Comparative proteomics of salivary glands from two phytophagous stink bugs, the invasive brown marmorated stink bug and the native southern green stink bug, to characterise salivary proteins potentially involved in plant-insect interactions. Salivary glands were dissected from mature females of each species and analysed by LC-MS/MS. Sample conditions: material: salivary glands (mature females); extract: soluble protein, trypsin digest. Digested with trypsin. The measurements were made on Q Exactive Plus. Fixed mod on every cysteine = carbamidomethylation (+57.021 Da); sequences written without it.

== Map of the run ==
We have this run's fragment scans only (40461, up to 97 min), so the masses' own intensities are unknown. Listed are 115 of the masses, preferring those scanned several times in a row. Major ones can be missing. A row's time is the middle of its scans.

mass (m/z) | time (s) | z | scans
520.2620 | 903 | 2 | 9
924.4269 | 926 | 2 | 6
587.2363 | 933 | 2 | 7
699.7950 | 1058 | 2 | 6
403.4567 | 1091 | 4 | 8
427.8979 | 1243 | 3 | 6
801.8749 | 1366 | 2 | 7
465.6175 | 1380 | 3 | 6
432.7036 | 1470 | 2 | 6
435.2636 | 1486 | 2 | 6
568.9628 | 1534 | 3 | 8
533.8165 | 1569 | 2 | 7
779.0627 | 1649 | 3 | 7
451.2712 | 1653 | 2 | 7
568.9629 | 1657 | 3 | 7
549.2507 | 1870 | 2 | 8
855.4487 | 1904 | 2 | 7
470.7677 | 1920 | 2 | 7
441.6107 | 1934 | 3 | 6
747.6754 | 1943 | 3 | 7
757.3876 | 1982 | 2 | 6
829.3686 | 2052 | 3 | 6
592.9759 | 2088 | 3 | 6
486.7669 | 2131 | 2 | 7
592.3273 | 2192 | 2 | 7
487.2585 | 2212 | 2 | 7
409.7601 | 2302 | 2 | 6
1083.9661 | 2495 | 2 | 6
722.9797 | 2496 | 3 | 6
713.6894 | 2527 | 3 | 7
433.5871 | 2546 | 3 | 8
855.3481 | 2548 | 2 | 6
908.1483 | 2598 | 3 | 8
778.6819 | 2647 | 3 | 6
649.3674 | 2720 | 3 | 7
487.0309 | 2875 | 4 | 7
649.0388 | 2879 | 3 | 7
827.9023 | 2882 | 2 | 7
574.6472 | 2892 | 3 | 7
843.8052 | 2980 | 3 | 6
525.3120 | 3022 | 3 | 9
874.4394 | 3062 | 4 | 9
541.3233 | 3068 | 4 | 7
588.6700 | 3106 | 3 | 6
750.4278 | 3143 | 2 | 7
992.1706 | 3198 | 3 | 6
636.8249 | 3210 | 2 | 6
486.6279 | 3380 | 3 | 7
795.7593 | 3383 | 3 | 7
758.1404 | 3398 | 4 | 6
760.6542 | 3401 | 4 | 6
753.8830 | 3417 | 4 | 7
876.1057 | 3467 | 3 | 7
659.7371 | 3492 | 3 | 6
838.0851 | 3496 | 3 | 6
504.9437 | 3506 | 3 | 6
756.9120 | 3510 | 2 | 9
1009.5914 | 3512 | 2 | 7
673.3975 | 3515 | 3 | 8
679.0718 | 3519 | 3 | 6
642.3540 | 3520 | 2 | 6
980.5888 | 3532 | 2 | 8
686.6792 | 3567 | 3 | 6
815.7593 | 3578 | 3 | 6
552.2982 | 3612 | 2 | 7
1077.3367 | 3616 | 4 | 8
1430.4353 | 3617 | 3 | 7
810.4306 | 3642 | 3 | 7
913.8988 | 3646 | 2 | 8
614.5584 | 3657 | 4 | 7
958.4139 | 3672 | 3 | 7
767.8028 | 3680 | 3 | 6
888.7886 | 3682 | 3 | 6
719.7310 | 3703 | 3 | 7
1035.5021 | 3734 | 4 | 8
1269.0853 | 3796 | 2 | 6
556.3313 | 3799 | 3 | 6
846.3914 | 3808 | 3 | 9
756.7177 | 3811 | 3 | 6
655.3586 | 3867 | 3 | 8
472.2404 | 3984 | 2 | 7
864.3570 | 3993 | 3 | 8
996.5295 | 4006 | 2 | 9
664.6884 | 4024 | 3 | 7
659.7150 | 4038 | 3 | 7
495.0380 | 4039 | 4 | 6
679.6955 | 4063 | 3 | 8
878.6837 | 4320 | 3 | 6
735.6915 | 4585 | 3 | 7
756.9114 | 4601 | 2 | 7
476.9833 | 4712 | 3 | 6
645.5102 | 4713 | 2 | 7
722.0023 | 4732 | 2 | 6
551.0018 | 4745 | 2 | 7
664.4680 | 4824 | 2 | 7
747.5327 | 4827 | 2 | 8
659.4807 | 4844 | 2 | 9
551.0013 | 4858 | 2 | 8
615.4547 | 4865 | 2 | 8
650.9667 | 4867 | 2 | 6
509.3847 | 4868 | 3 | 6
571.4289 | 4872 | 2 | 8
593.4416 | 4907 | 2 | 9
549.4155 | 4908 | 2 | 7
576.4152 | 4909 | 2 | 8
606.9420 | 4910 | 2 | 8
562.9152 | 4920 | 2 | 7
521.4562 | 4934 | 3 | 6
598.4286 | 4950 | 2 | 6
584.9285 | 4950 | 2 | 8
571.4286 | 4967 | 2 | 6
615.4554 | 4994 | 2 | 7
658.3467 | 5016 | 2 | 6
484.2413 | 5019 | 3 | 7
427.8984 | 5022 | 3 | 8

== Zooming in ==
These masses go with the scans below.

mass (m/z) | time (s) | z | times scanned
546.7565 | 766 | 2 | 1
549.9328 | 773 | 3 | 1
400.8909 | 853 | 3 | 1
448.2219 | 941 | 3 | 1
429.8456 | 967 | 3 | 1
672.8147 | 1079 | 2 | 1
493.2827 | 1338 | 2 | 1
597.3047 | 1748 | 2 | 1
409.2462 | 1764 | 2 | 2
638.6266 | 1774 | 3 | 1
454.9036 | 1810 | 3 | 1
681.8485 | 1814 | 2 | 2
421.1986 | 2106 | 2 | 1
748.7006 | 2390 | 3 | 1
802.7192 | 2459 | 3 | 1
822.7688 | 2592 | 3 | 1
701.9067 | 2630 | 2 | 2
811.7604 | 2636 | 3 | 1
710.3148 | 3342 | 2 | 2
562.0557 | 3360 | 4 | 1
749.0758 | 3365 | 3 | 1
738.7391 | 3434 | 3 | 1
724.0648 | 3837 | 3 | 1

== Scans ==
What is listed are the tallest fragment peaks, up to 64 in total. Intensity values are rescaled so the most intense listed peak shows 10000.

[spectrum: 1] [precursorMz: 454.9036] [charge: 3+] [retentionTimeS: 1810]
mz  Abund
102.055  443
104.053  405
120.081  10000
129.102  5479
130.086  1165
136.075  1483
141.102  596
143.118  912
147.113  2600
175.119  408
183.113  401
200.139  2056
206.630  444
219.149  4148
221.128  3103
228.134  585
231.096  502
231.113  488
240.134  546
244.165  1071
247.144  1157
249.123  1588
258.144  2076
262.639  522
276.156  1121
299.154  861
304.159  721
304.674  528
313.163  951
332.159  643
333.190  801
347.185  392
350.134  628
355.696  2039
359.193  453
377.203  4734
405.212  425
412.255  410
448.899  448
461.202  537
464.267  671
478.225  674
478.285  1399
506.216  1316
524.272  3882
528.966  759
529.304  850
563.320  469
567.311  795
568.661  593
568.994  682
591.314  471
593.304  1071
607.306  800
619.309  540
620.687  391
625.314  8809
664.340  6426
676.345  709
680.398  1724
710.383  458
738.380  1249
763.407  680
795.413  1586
Proposed peptide: FKEYGITFTEK, firm
What each peak is: 102.055 Imm-E, 120.081 Imm-F, 129.102 y1-H2O, 130.086 y1-NH3, 136.075 Imm-Y, 147.113 y1, 221.128 int(TF-CO), 231.096 int(TE), 231.113 int(TF-H2O), 249.123 int(TF), 258.144 y2-H2O, 262.639 y4++, 276.156 y2, 304.159 y5-H2O++, 313.163 y5++, 350.134 int(EYG), 359.193 y3-H2O, 377.203 y3, 405.212 b3, 448.899 p-H2O+++, 524.272 y4, 607.306 y5-H2O, 625.314 y5, 710.383 a6, 738.380 b6

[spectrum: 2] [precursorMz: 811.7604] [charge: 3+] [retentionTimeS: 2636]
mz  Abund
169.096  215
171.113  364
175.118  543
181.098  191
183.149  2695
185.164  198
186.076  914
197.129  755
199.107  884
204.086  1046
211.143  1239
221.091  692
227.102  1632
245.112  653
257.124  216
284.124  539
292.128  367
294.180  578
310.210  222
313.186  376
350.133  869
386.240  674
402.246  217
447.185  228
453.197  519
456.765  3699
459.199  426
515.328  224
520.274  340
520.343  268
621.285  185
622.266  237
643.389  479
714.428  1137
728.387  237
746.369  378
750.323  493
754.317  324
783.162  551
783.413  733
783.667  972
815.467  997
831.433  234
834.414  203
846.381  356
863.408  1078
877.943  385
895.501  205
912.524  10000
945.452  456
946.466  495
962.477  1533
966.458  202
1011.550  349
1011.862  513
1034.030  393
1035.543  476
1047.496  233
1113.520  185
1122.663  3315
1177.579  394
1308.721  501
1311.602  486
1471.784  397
Proposed peptide: MAQQYQLVYGEPIPTAQLVQR, firm
What each peak is: 171.113 int(PT-CO), 175.118 y1, 181.098 int(PT-H2O), 183.149 int(PI-CO), 199.107 int(PT), 211.143 int(PI), 221.091 int(YG), 227.102 int(EP), 257.124 int(QQ), 284.124 int(GEP), 292.128 int(QY), 313.186 int(AQL), 350.133 int(YGE), 402.246 y3, 447.185 int(YGEP), 456.765 y8++, 459.199 b4, 515.328 y4, 622.266 b5, 643.389 y5, 714.428 y6, 750.323 b6, 815.467 y7, 846.381 b7-NH3, 863.408 b7, 895.501 y8-NH3, 912.524 y8, 945.452 b8-NH3, 962.477 b8, 1122.663 y10, 1308.721 y12, 1311.602 b11, 1471.784 y13

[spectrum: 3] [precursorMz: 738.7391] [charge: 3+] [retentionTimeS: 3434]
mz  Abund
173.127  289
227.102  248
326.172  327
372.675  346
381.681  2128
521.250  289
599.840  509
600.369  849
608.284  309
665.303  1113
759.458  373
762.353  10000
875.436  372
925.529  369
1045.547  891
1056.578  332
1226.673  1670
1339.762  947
Proposed peptide: KTSLGLPEVMLGLLPGSGGTMR, good
What each peak is: 227.102 int(PE), 326.172 int(PEV), 372.675 y8-H2O++, 381.681 y8++, 521.250 y5, 600.369 b6, 608.284 y6, 665.303 y7, 762.353 y8, 875.436 y9, 925.529 b9, 1045.547 y11, 1056.578 b10, 1226.673 b12, 1339.762 b13

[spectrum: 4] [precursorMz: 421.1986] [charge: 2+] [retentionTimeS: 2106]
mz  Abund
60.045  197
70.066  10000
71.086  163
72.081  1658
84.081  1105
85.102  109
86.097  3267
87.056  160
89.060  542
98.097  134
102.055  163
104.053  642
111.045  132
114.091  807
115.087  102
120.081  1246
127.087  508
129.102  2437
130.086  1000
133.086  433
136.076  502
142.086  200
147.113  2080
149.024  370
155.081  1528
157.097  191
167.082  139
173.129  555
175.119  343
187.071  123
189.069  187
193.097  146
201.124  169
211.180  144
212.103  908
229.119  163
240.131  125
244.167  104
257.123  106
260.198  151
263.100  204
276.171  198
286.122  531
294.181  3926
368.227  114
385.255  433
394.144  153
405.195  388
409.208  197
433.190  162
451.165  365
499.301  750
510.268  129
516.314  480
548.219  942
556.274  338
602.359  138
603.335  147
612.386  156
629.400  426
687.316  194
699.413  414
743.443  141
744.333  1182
Proposed peptide: PGMFDFK, firm
What each peak is: 70.066 Imm-P, 84.081 Imm-K-NH3, 104.053 Imm-M, 120.081 Imm-F, 127.087 a2, 129.102 y1-H2O, 130.086 y1-NH3, 147.113 y1, 155.081 b2, 189.069 int(GM), 263.100 int(FD), 276.171 y2-H2O, 286.122 b3, 294.181 y2, 394.144 int(MFD), 405.195 a4, 409.208 y3, 433.190 b4, 451.165 int(GMFD), 548.219 b5, 556.274 y4, 687.316 y5, 744.333 y6

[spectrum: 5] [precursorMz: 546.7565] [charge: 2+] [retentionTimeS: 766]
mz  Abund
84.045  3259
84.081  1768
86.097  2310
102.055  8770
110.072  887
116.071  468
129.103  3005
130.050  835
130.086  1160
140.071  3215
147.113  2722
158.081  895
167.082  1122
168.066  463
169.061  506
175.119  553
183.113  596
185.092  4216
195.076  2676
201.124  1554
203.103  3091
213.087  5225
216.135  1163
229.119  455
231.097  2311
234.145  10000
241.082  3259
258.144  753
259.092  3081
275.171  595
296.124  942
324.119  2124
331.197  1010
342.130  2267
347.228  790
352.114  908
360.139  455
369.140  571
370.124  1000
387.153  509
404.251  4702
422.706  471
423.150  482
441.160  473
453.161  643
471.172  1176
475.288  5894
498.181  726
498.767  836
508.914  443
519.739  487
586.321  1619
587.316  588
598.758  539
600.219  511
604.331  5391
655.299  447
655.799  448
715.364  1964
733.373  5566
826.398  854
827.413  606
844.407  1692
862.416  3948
Proposed peptide: ETEEEAGLSK, firm
What each peak is: 84.045 Imm-E-H2O, 84.081 Imm-K-NH3, 86.097 Imm-L/I, 102.055 a1, 129.103 y1-H2O, 130.086 y1-NH3, 147.113 y1, 183.113 int(LS-H2O), 201.124 int(LS), 203.103 a2, 213.087 b2-H2O, 216.135 y2-H2O, 231.097 b2, 234.145 y2, 241.082 int(EE-H2O), 258.144 int(GLS), 259.092 int(EE), 342.130 b3-H2O, 347.228 y3, 360.139 b3, 387.153 int(EEAG), 404.251 y4, 422.706 y8-H2O++, 471.172 b4-H2O, 475.288 y5, 586.321 y6-H2O, 600.219 b5-H2O, 604.331 y6, 715.364 y7-H2O, 733.373 y7, 844.407 y8-H2O, 862.416 y8

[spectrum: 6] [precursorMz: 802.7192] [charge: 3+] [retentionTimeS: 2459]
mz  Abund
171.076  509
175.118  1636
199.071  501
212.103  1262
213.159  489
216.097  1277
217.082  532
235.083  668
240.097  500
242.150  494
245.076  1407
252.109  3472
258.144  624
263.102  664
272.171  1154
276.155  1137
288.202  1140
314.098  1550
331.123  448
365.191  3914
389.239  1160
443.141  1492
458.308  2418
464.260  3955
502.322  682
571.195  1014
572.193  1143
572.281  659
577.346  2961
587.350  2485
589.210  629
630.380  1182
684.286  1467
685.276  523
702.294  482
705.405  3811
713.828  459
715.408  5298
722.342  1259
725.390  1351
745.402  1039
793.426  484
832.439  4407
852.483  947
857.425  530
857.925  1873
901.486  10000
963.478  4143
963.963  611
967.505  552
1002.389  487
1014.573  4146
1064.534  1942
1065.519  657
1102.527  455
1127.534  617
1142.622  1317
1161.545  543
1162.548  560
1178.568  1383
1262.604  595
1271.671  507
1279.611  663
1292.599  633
Proposed peptide: NHIVLQFDCTNTMSDQLLEK, firm
What each peak is: 213.159 int(IV), 216.097 int(TN), 235.083 b2-NH3, 242.150 int(LQ), 252.109 b2, 258.144 y2-H2O, 263.102 int(FD), 276.155 y2, 331.123 int(SDQ), 365.191 b3, 389.239 y3, 464.260 b4, 502.322 y4, 577.346 b5, 630.380 y5, 705.405 b6, 713.828 b12-NH3++, 722.342 b12++, 745.402 y6, 832.439 y7, 852.483 b7, 963.478 y8, 967.505 b8, 1064.534 y9, 1127.534 b9, 1161.545 y10-NH3, 1162.548 y10-NH3 isotope, 1178.568 y10, 1262.604 y11-NH3, 1279.611 y11

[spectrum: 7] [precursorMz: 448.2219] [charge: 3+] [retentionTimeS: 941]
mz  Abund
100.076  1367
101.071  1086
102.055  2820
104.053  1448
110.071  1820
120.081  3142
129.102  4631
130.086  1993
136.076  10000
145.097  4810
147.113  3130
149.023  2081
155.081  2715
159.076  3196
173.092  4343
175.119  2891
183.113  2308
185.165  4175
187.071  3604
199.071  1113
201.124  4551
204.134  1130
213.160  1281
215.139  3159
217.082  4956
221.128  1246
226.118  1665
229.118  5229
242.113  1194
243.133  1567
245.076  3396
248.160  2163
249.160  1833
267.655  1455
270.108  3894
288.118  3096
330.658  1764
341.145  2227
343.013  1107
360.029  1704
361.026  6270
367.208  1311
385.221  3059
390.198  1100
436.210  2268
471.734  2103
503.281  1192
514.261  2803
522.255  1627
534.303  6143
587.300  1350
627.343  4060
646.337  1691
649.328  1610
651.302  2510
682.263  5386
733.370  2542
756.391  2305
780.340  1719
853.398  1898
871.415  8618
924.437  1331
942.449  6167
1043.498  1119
Proposed peptide: IDATAN(+0.98)ELEHTK, firm
What each peak is: 102.055 Imm-E, 110.071 Imm-H, 129.102 y1-H2O, 130.086 y1-NH3, 147.113 y1, 201.124 a2, 229.118 b2, 248.160 y2, 270.108 int(DAT-H2O), 288.118 int(DAT), 367.208 y3-H2O, 385.221 y3, 436.210 y7++, 471.734 y8++, 514.261 y4, 522.255 y9++, 627.343 y5, 756.391 y6, 853.398 y7-H2O, 871.415 y7, 924.437 y8-H2O, 942.449 y8, 1043.498 y9

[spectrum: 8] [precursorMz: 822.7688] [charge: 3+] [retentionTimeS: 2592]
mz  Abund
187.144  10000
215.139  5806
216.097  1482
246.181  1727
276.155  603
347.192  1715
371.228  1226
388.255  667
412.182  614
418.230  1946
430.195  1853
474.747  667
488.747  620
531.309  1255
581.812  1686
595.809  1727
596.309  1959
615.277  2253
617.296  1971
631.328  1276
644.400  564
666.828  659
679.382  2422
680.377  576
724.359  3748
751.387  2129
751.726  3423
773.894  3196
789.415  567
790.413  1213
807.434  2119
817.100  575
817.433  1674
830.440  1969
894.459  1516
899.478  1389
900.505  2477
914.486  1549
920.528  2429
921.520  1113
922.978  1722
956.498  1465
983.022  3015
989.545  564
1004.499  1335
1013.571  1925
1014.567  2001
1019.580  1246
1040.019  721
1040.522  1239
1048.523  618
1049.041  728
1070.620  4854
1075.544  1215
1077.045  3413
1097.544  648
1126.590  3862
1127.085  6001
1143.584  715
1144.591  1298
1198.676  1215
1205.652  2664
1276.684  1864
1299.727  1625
Proposed peptide: TIVGMHFIGPHAGEVIQGYAAAVK, firm
What each peak is: 187.144 a2, 215.139 b2, 246.181 y2, 371.228 b4, 388.255 y4, 595.809 b11++, 596.309 b11++ isotope, 631.328 b12++, 679.382 y7, 724.359 b14++, 751.387 y22+++, 751.726 y22+++ isotope, 773.894 b15++, 790.413 y8-NH3, 807.434 y8, 817.100 p-NH3+++, 830.440 b16++, 894.459 b17++, 899.478 b8, 914.486 y18++, 920.528 y9, 922.978 b18++, 956.498 b9, 983.022 y19++, 1004.499 b19++, 1019.580 y10, 1040.019 b20++, 1040.522 b20++ isotope, 1048.523 y20++, 1075.544 b21++, 1077.045 y21++, 1126.590 y22++, 1127.085 y22++ isotope, 1205.652 y12, 1276.684 y13

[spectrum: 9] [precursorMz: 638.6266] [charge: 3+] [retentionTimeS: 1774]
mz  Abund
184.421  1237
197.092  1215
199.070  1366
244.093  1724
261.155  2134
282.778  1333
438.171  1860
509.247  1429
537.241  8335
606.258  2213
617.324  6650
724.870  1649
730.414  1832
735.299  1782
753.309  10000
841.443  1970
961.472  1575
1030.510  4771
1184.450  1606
Proposed peptide: HNDAVSEMGDQIDQLNK, good
What each peak is: 244.093 int(DQ), 261.155 y2, 438.171 b4, 509.247 a5, 537.241 b5, 606.258 b6-H2O, 617.324 y5, 730.414 y6, 735.299 b7-H2O, 753.309 b7, 841.443 y7-NH3, 1030.510 y9, 1184.450 b11

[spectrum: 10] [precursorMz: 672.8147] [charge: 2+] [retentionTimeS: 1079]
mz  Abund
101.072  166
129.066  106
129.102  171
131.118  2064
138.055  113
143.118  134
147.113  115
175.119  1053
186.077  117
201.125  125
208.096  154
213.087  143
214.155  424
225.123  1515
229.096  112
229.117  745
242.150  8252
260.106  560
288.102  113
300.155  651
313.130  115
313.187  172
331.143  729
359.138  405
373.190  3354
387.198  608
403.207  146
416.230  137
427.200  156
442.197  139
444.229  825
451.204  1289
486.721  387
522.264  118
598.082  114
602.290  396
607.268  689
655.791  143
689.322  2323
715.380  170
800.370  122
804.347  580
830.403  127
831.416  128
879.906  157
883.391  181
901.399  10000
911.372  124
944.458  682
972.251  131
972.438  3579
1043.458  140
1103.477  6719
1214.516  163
Proposed peptide: IQMAPDSGGTPDR, firm
What each peak is: 101.072 Imm-Q, 175.119 y1, 213.087 int(PD), 214.155 a2, 225.123 b2-NH3, 242.150 b2, 260.106 int(QM), 331.143 int(QMA), 373.190 b3, 387.198 y3, 416.230 a4, 427.200 b4-NH3, 442.197 y9-H2O++, 444.229 b4, 451.204 y9++, 486.721 y10++, 602.290 y6, 607.268 y12-H2O++, 689.322 y7, 804.347 y8, 883.391 y9-H2O, 901.399 y9, 972.438 y10, 1103.477 y11, 1214.516 y12-NH3

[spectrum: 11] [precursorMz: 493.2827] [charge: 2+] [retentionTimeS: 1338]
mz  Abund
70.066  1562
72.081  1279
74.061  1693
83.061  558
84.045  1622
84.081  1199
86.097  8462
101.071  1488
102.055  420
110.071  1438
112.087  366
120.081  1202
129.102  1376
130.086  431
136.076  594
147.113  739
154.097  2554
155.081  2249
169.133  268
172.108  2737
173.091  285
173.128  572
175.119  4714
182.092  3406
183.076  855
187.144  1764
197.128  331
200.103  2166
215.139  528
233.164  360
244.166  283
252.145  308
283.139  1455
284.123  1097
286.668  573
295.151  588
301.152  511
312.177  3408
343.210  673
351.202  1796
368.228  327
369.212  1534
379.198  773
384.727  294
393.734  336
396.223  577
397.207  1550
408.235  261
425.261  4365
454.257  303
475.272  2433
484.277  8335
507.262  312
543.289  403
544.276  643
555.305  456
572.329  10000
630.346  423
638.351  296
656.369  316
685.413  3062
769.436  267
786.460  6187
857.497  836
Proposed peptide: QATIFLHR, firm
What each peak is: 74.061 Imm-T, 84.045 Imm-Q-NH3, 86.097 Imm-L/I, 101.071 a1, 110.071 Imm-H, 112.087 Imm-R-NH3, 120.081 Imm-F, 155.081 int(AT-H2O), 172.108 a2, 173.091 int(AT), 175.119 y1, 182.092 b2-H2O, 183.076 b2-NH3, 187.144 int(TI-CO), 197.128 int(TI-H2O), 200.103 b2, 215.139 int(TI), 283.139 b3-H2O, 284.123 b3-NH3, 286.668 y4++, 295.151 y2-NH3, 301.152 b3, 312.177 y2, 343.210 y5++, 384.727 y6-H2O++, 393.734 y6++, 396.223 b4-H2O, 397.207 b4-NH3, 408.235 y3-NH3, 425.261 y3, 484.277 p-H2O++, 543.289 b5-H2O, 544.276 b5-NH3, 555.305 y4-NH3, 572.329 y4, 656.369 b6-H2O, 685.413 y5, 769.436 y6-NH3, 786.460 y6, 857.497 y7

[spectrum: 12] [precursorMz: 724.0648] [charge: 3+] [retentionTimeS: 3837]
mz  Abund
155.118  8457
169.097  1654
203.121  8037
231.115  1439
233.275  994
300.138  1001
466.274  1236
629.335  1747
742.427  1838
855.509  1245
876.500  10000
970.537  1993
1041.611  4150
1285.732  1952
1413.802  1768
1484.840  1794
Proposed peptide: VMSTPAVAQMLSVLLYYKR, firm
What each peak is: 169.097 int(PA), 203.121 a2, 231.115 b2, 300.138 b3-H2O, 466.274 y3, 629.335 y4, 742.427 y5, 855.509 y6, 876.500 y15++, 970.537 y17++, 1041.611 y8, 1285.732 y10, 1413.802 y11, 1484.840 y12

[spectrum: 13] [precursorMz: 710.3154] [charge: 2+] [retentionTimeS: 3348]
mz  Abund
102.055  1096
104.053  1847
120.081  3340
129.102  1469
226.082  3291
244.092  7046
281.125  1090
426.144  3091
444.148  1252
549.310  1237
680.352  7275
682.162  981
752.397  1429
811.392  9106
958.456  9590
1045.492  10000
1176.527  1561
Proposed peptide: ENMSFMMNLFR, firm
What each peak is: 102.055 a1, 104.053 Imm-M, 120.081 Imm-F, 226.082 b2-H2O, 244.092 b2, 444.148 b4-H2O, 549.310 y4, 680.352 y5, 811.392 y6, 958.456 y7, 1045.492 y8, 1176.527 y9

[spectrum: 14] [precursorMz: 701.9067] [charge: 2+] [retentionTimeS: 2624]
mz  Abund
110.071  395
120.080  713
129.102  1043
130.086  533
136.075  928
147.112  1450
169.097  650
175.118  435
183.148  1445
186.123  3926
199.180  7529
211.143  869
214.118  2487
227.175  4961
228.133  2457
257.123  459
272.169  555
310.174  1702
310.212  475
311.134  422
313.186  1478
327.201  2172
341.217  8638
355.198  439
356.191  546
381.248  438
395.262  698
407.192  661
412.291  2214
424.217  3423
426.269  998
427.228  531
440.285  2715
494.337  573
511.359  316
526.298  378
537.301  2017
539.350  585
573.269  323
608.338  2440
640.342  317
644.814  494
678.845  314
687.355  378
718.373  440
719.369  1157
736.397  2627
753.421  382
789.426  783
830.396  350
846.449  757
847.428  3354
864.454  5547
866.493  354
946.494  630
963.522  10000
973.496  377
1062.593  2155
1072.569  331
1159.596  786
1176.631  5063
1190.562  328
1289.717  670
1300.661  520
Proposed peptide: ILNVVQQALNYK, firm
What each peak is: 129.102 y1-H2O, 130.086 y1-NH3, 136.075 Imm-Y, 147.112 y1, 186.123 int(NV-CO), 199.180 a2, 214.118 int(NV), 227.175 b2, 228.133 int(LN), 257.123 int(QQ), 310.174 y2, 313.186 int(NVV), 327.201 int(LNV), 341.217 b3, 356.191 int(VQQ), 407.192 y3-NH3, 412.291 a4, 424.217 y3, 426.269 int(LNVV), 427.228 int(VQQA), 440.285 b4, 511.359 a5, 537.301 y4, 539.350 b5, 608.338 y5, 719.369 y6-NH3, 736.397 y6, 847.428 y7-NH3, 864.454 y7, 946.494 y8-NH3, 963.522 y8, 1062.593 y9, 1159.596 y10-NH3, 1176.631 y10, 1289.717 y11

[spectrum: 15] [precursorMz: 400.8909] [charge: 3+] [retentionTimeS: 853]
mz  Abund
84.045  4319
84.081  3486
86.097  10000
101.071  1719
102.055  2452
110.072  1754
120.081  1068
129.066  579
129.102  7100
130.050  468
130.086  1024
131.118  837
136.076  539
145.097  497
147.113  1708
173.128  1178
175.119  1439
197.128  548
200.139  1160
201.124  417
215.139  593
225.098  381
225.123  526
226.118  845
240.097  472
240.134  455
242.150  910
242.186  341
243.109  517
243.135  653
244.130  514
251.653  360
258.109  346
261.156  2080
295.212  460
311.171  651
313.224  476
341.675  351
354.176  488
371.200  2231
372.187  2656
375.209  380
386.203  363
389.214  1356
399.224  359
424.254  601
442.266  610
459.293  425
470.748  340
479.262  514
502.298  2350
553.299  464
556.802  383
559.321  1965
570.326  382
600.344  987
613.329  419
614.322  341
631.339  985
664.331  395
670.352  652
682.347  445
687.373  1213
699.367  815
Proposed peptide: SGAQILELVDR, good
What each peak is: 84.045 Imm-E-H2O, 86.097 Imm-L/I, 101.071 Imm-Q, 102.055 Imm-E, 175.119 y1, 251.653 y4++, 371.200 y3-H2O, 372.187 y3-NH3, 389.214 y3, 502.298 y4, 553.299 b6-NH3, 570.326 b6, 613.329 y5-H2O, 631.339 y5, 682.347 b7-NH3, 699.367 b7

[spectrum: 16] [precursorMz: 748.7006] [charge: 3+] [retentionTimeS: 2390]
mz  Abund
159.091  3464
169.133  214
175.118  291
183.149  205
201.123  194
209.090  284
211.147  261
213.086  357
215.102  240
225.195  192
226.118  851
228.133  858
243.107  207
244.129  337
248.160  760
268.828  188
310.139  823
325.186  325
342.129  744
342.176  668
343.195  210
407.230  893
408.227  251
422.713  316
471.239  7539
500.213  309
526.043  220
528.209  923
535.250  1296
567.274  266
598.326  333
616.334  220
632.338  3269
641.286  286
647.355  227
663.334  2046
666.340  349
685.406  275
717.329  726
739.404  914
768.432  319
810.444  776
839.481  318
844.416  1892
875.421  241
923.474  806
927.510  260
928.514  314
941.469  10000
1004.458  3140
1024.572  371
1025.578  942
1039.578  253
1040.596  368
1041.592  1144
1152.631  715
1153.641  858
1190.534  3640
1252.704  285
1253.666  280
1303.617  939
Proposed peptide: unknown

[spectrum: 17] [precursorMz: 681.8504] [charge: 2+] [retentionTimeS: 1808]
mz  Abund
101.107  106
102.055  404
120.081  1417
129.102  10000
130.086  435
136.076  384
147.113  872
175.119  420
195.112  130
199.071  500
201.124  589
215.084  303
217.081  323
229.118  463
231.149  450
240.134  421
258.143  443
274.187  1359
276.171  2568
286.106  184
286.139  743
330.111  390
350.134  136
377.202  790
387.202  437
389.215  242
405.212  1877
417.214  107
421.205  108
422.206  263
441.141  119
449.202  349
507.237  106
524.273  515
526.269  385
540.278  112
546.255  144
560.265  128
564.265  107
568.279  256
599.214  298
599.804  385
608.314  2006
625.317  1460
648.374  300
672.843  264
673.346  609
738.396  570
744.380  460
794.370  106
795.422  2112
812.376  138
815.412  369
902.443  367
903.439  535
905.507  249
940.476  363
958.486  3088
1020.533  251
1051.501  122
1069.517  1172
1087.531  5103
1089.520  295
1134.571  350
The same neutral mass as scan 1, in a different charge state and at about the same time. Recurring here: scan 1's b3, y1, y3, y4 and y5.
Proposed peptide: FKEYGITFTEK, firm
What each peak is: 101.107 Imm-K, 102.055 Imm-E, 120.081 Imm-F, 129.102 y1-H2O, 130.086 y1-NH3, 136.076 Imm-Y, 147.113 y1, 258.143 y2-H2O, 276.171 b2, 350.134 int(EYG), 377.202 y3, 387.202 b3-H2O, 405.212 b3, 421.205 int(KEY), 524.273 y4, 540.278 a4, 568.279 b4, 608.314 y10++, 625.317 y5, 672.843 p-H2O++, 795.422 y7, 940.476 y8-H2O, 958.486 y8

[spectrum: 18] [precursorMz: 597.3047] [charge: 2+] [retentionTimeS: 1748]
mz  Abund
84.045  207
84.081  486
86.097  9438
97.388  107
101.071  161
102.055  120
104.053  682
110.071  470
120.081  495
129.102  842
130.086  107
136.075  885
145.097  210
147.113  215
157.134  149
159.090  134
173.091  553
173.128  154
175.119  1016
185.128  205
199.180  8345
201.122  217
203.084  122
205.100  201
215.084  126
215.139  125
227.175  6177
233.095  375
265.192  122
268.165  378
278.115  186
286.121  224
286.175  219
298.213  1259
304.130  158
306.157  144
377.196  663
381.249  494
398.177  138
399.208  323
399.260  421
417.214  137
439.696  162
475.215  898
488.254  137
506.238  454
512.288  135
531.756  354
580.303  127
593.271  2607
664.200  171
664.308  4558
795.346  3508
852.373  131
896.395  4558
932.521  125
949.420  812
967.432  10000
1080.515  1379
Proposed peptide: unidentified

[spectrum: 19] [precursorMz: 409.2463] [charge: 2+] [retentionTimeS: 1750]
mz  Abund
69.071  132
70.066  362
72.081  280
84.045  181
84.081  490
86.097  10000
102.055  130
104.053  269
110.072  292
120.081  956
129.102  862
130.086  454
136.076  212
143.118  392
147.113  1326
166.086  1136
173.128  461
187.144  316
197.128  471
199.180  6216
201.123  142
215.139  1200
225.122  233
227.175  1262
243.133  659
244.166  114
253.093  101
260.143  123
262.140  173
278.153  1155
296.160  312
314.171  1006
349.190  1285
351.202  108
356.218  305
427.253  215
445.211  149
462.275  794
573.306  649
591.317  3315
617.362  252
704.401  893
Proposed peptide: LIEIAMK, firm
What each peak is: 84.045 Imm-E-H2O, 84.081 Imm-K-NH3, 86.097 Imm-L/I, 102.055 Imm-E, 104.053 Imm-M, 129.102 y1-H2O, 130.086 y1-NH3, 147.113 y1, 199.180 a2, 215.139 int(IE-CO), 225.122 int(IE-H2O), 227.175 b2, 243.133 int(IE), 260.143 y2-H2O, 278.153 y2, 296.160 y5++, 314.171 int(EIA), 349.190 y3, 356.218 b3, 427.253 int(IEIA), 445.211 int(EIAM), 462.275 y4, 573.306 y5-H2O, 591.317 y5, 704.401 y6

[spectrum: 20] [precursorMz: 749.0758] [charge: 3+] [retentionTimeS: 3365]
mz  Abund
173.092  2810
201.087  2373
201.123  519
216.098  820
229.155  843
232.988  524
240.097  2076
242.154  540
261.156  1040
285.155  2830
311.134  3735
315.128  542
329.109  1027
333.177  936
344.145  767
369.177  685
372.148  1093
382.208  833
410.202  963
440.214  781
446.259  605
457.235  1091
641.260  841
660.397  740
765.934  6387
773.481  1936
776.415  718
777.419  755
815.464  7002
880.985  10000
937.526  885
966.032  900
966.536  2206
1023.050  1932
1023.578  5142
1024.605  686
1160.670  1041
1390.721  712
Proposed peptide: no peptide assigned

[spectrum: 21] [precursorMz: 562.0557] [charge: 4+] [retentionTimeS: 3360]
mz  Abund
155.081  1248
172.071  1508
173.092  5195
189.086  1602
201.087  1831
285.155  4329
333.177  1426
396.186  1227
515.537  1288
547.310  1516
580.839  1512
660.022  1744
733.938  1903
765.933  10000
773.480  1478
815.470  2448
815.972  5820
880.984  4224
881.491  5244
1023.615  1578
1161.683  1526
Proposed peptide: not identified

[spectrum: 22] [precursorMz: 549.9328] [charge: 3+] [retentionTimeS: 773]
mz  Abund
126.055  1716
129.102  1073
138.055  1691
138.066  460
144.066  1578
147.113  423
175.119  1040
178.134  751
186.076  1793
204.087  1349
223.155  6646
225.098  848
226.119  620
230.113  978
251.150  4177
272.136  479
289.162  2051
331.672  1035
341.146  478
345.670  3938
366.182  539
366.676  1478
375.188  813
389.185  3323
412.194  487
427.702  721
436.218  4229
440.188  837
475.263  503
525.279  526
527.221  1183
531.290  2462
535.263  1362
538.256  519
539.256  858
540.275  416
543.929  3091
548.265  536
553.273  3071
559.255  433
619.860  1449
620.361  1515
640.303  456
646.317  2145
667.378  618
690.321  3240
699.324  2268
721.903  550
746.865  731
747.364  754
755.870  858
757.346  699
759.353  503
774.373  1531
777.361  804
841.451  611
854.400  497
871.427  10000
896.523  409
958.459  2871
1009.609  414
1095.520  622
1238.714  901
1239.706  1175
Proposed peptide: HISSQHSPQDLENR, firm
What each peak is: 175.119 y1, 223.155 a2, 225.098 int(HS), 226.119 int(PQ), 251.150 b2, 272.136 y2-NH3, 289.162 y2, 341.146 int(PQD), 345.670 b6++, 389.185 b7++, 427.702 y7-NH3++, 436.218 y7++, 440.188 int(SSQH), 525.279 a5, 531.290 y4, 535.263 b5-H2O, 539.256 y9-H2O++, 543.929 p-H2O+++, 548.265 y9++, 553.273 b5, 559.255 b10++, 646.317 y5, 699.324 y12++, 746.865 y13-H2O++, 747.364 y13-H2O++ isotope, 755.870 y13++, 757.346 y6-NH3, 759.353 b7-H2O, 774.373 y6, 777.361 b7, 854.400 y7-NH3, 871.427 y7, 958.459 y8, 1095.520 y9

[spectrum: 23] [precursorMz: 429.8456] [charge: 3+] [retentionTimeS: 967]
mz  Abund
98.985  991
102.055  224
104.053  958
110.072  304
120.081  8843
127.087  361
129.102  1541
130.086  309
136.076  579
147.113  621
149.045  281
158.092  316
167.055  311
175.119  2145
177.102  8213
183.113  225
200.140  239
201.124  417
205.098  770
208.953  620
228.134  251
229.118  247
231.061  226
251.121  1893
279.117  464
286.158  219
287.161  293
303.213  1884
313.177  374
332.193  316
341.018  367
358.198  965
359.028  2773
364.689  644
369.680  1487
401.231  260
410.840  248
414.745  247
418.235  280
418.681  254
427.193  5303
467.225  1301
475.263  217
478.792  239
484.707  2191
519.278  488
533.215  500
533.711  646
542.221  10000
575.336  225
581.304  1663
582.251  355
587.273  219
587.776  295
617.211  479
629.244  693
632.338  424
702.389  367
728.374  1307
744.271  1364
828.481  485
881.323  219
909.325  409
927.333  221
Proposed peptide: GFDDDRDYER, firm
What each peak is: 102.055 Imm-E, 120.081 Imm-F, 136.076 Imm-Y, 158.092 y1-NH3, 175.119 y1, 177.102 a2, 205.098 b2, 231.061 int(DD), 369.680 y5++, 410.840 y9+++, 418.681 y6-NH3++, 427.193 y6++, 467.225 y3, 484.707 y7++, 533.215 y8-H2O++, 533.711 y8-NH3++, 542.221 y8++, 582.251 y4

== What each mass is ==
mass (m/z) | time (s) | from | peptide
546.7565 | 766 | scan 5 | ETEEEAGLSK
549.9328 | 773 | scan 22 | HISSQHSPQDLENR
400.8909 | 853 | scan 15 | SGAQILELVDR
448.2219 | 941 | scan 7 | IDATAN(+0.98)ELEHTK
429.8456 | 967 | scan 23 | GFDDDRDYER
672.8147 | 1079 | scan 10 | IQMAPDSGGTPDR
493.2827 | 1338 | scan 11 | QATIFLHR
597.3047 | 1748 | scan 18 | unlabelled
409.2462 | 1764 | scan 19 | LIEIAMK
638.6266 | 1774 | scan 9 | HNDAVSEMGDQIDQLNK
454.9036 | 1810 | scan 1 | FKEYGITFTEK
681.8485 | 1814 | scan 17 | FKEYGITFTEK
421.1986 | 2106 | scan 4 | PGMFDFK
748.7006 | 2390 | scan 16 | unlabelled
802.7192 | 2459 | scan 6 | NHIVLQFDCTNTMSDQLLEK
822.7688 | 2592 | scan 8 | TIVGMHFIGPHAGEVIQGYAAAVK
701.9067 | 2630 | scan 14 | ILNVVQQALNYK
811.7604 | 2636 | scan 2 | MAQQYQLVYGEPIPTAQLVQR
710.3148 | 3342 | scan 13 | ENMSFMMNLFR
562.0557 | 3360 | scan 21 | unlabelled
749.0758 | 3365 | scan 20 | unlabelled
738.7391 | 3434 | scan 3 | KTSLGLPEVMLGLLPGSGGTMR
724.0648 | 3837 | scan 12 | VMSTPAVAQMLSVLLYYKR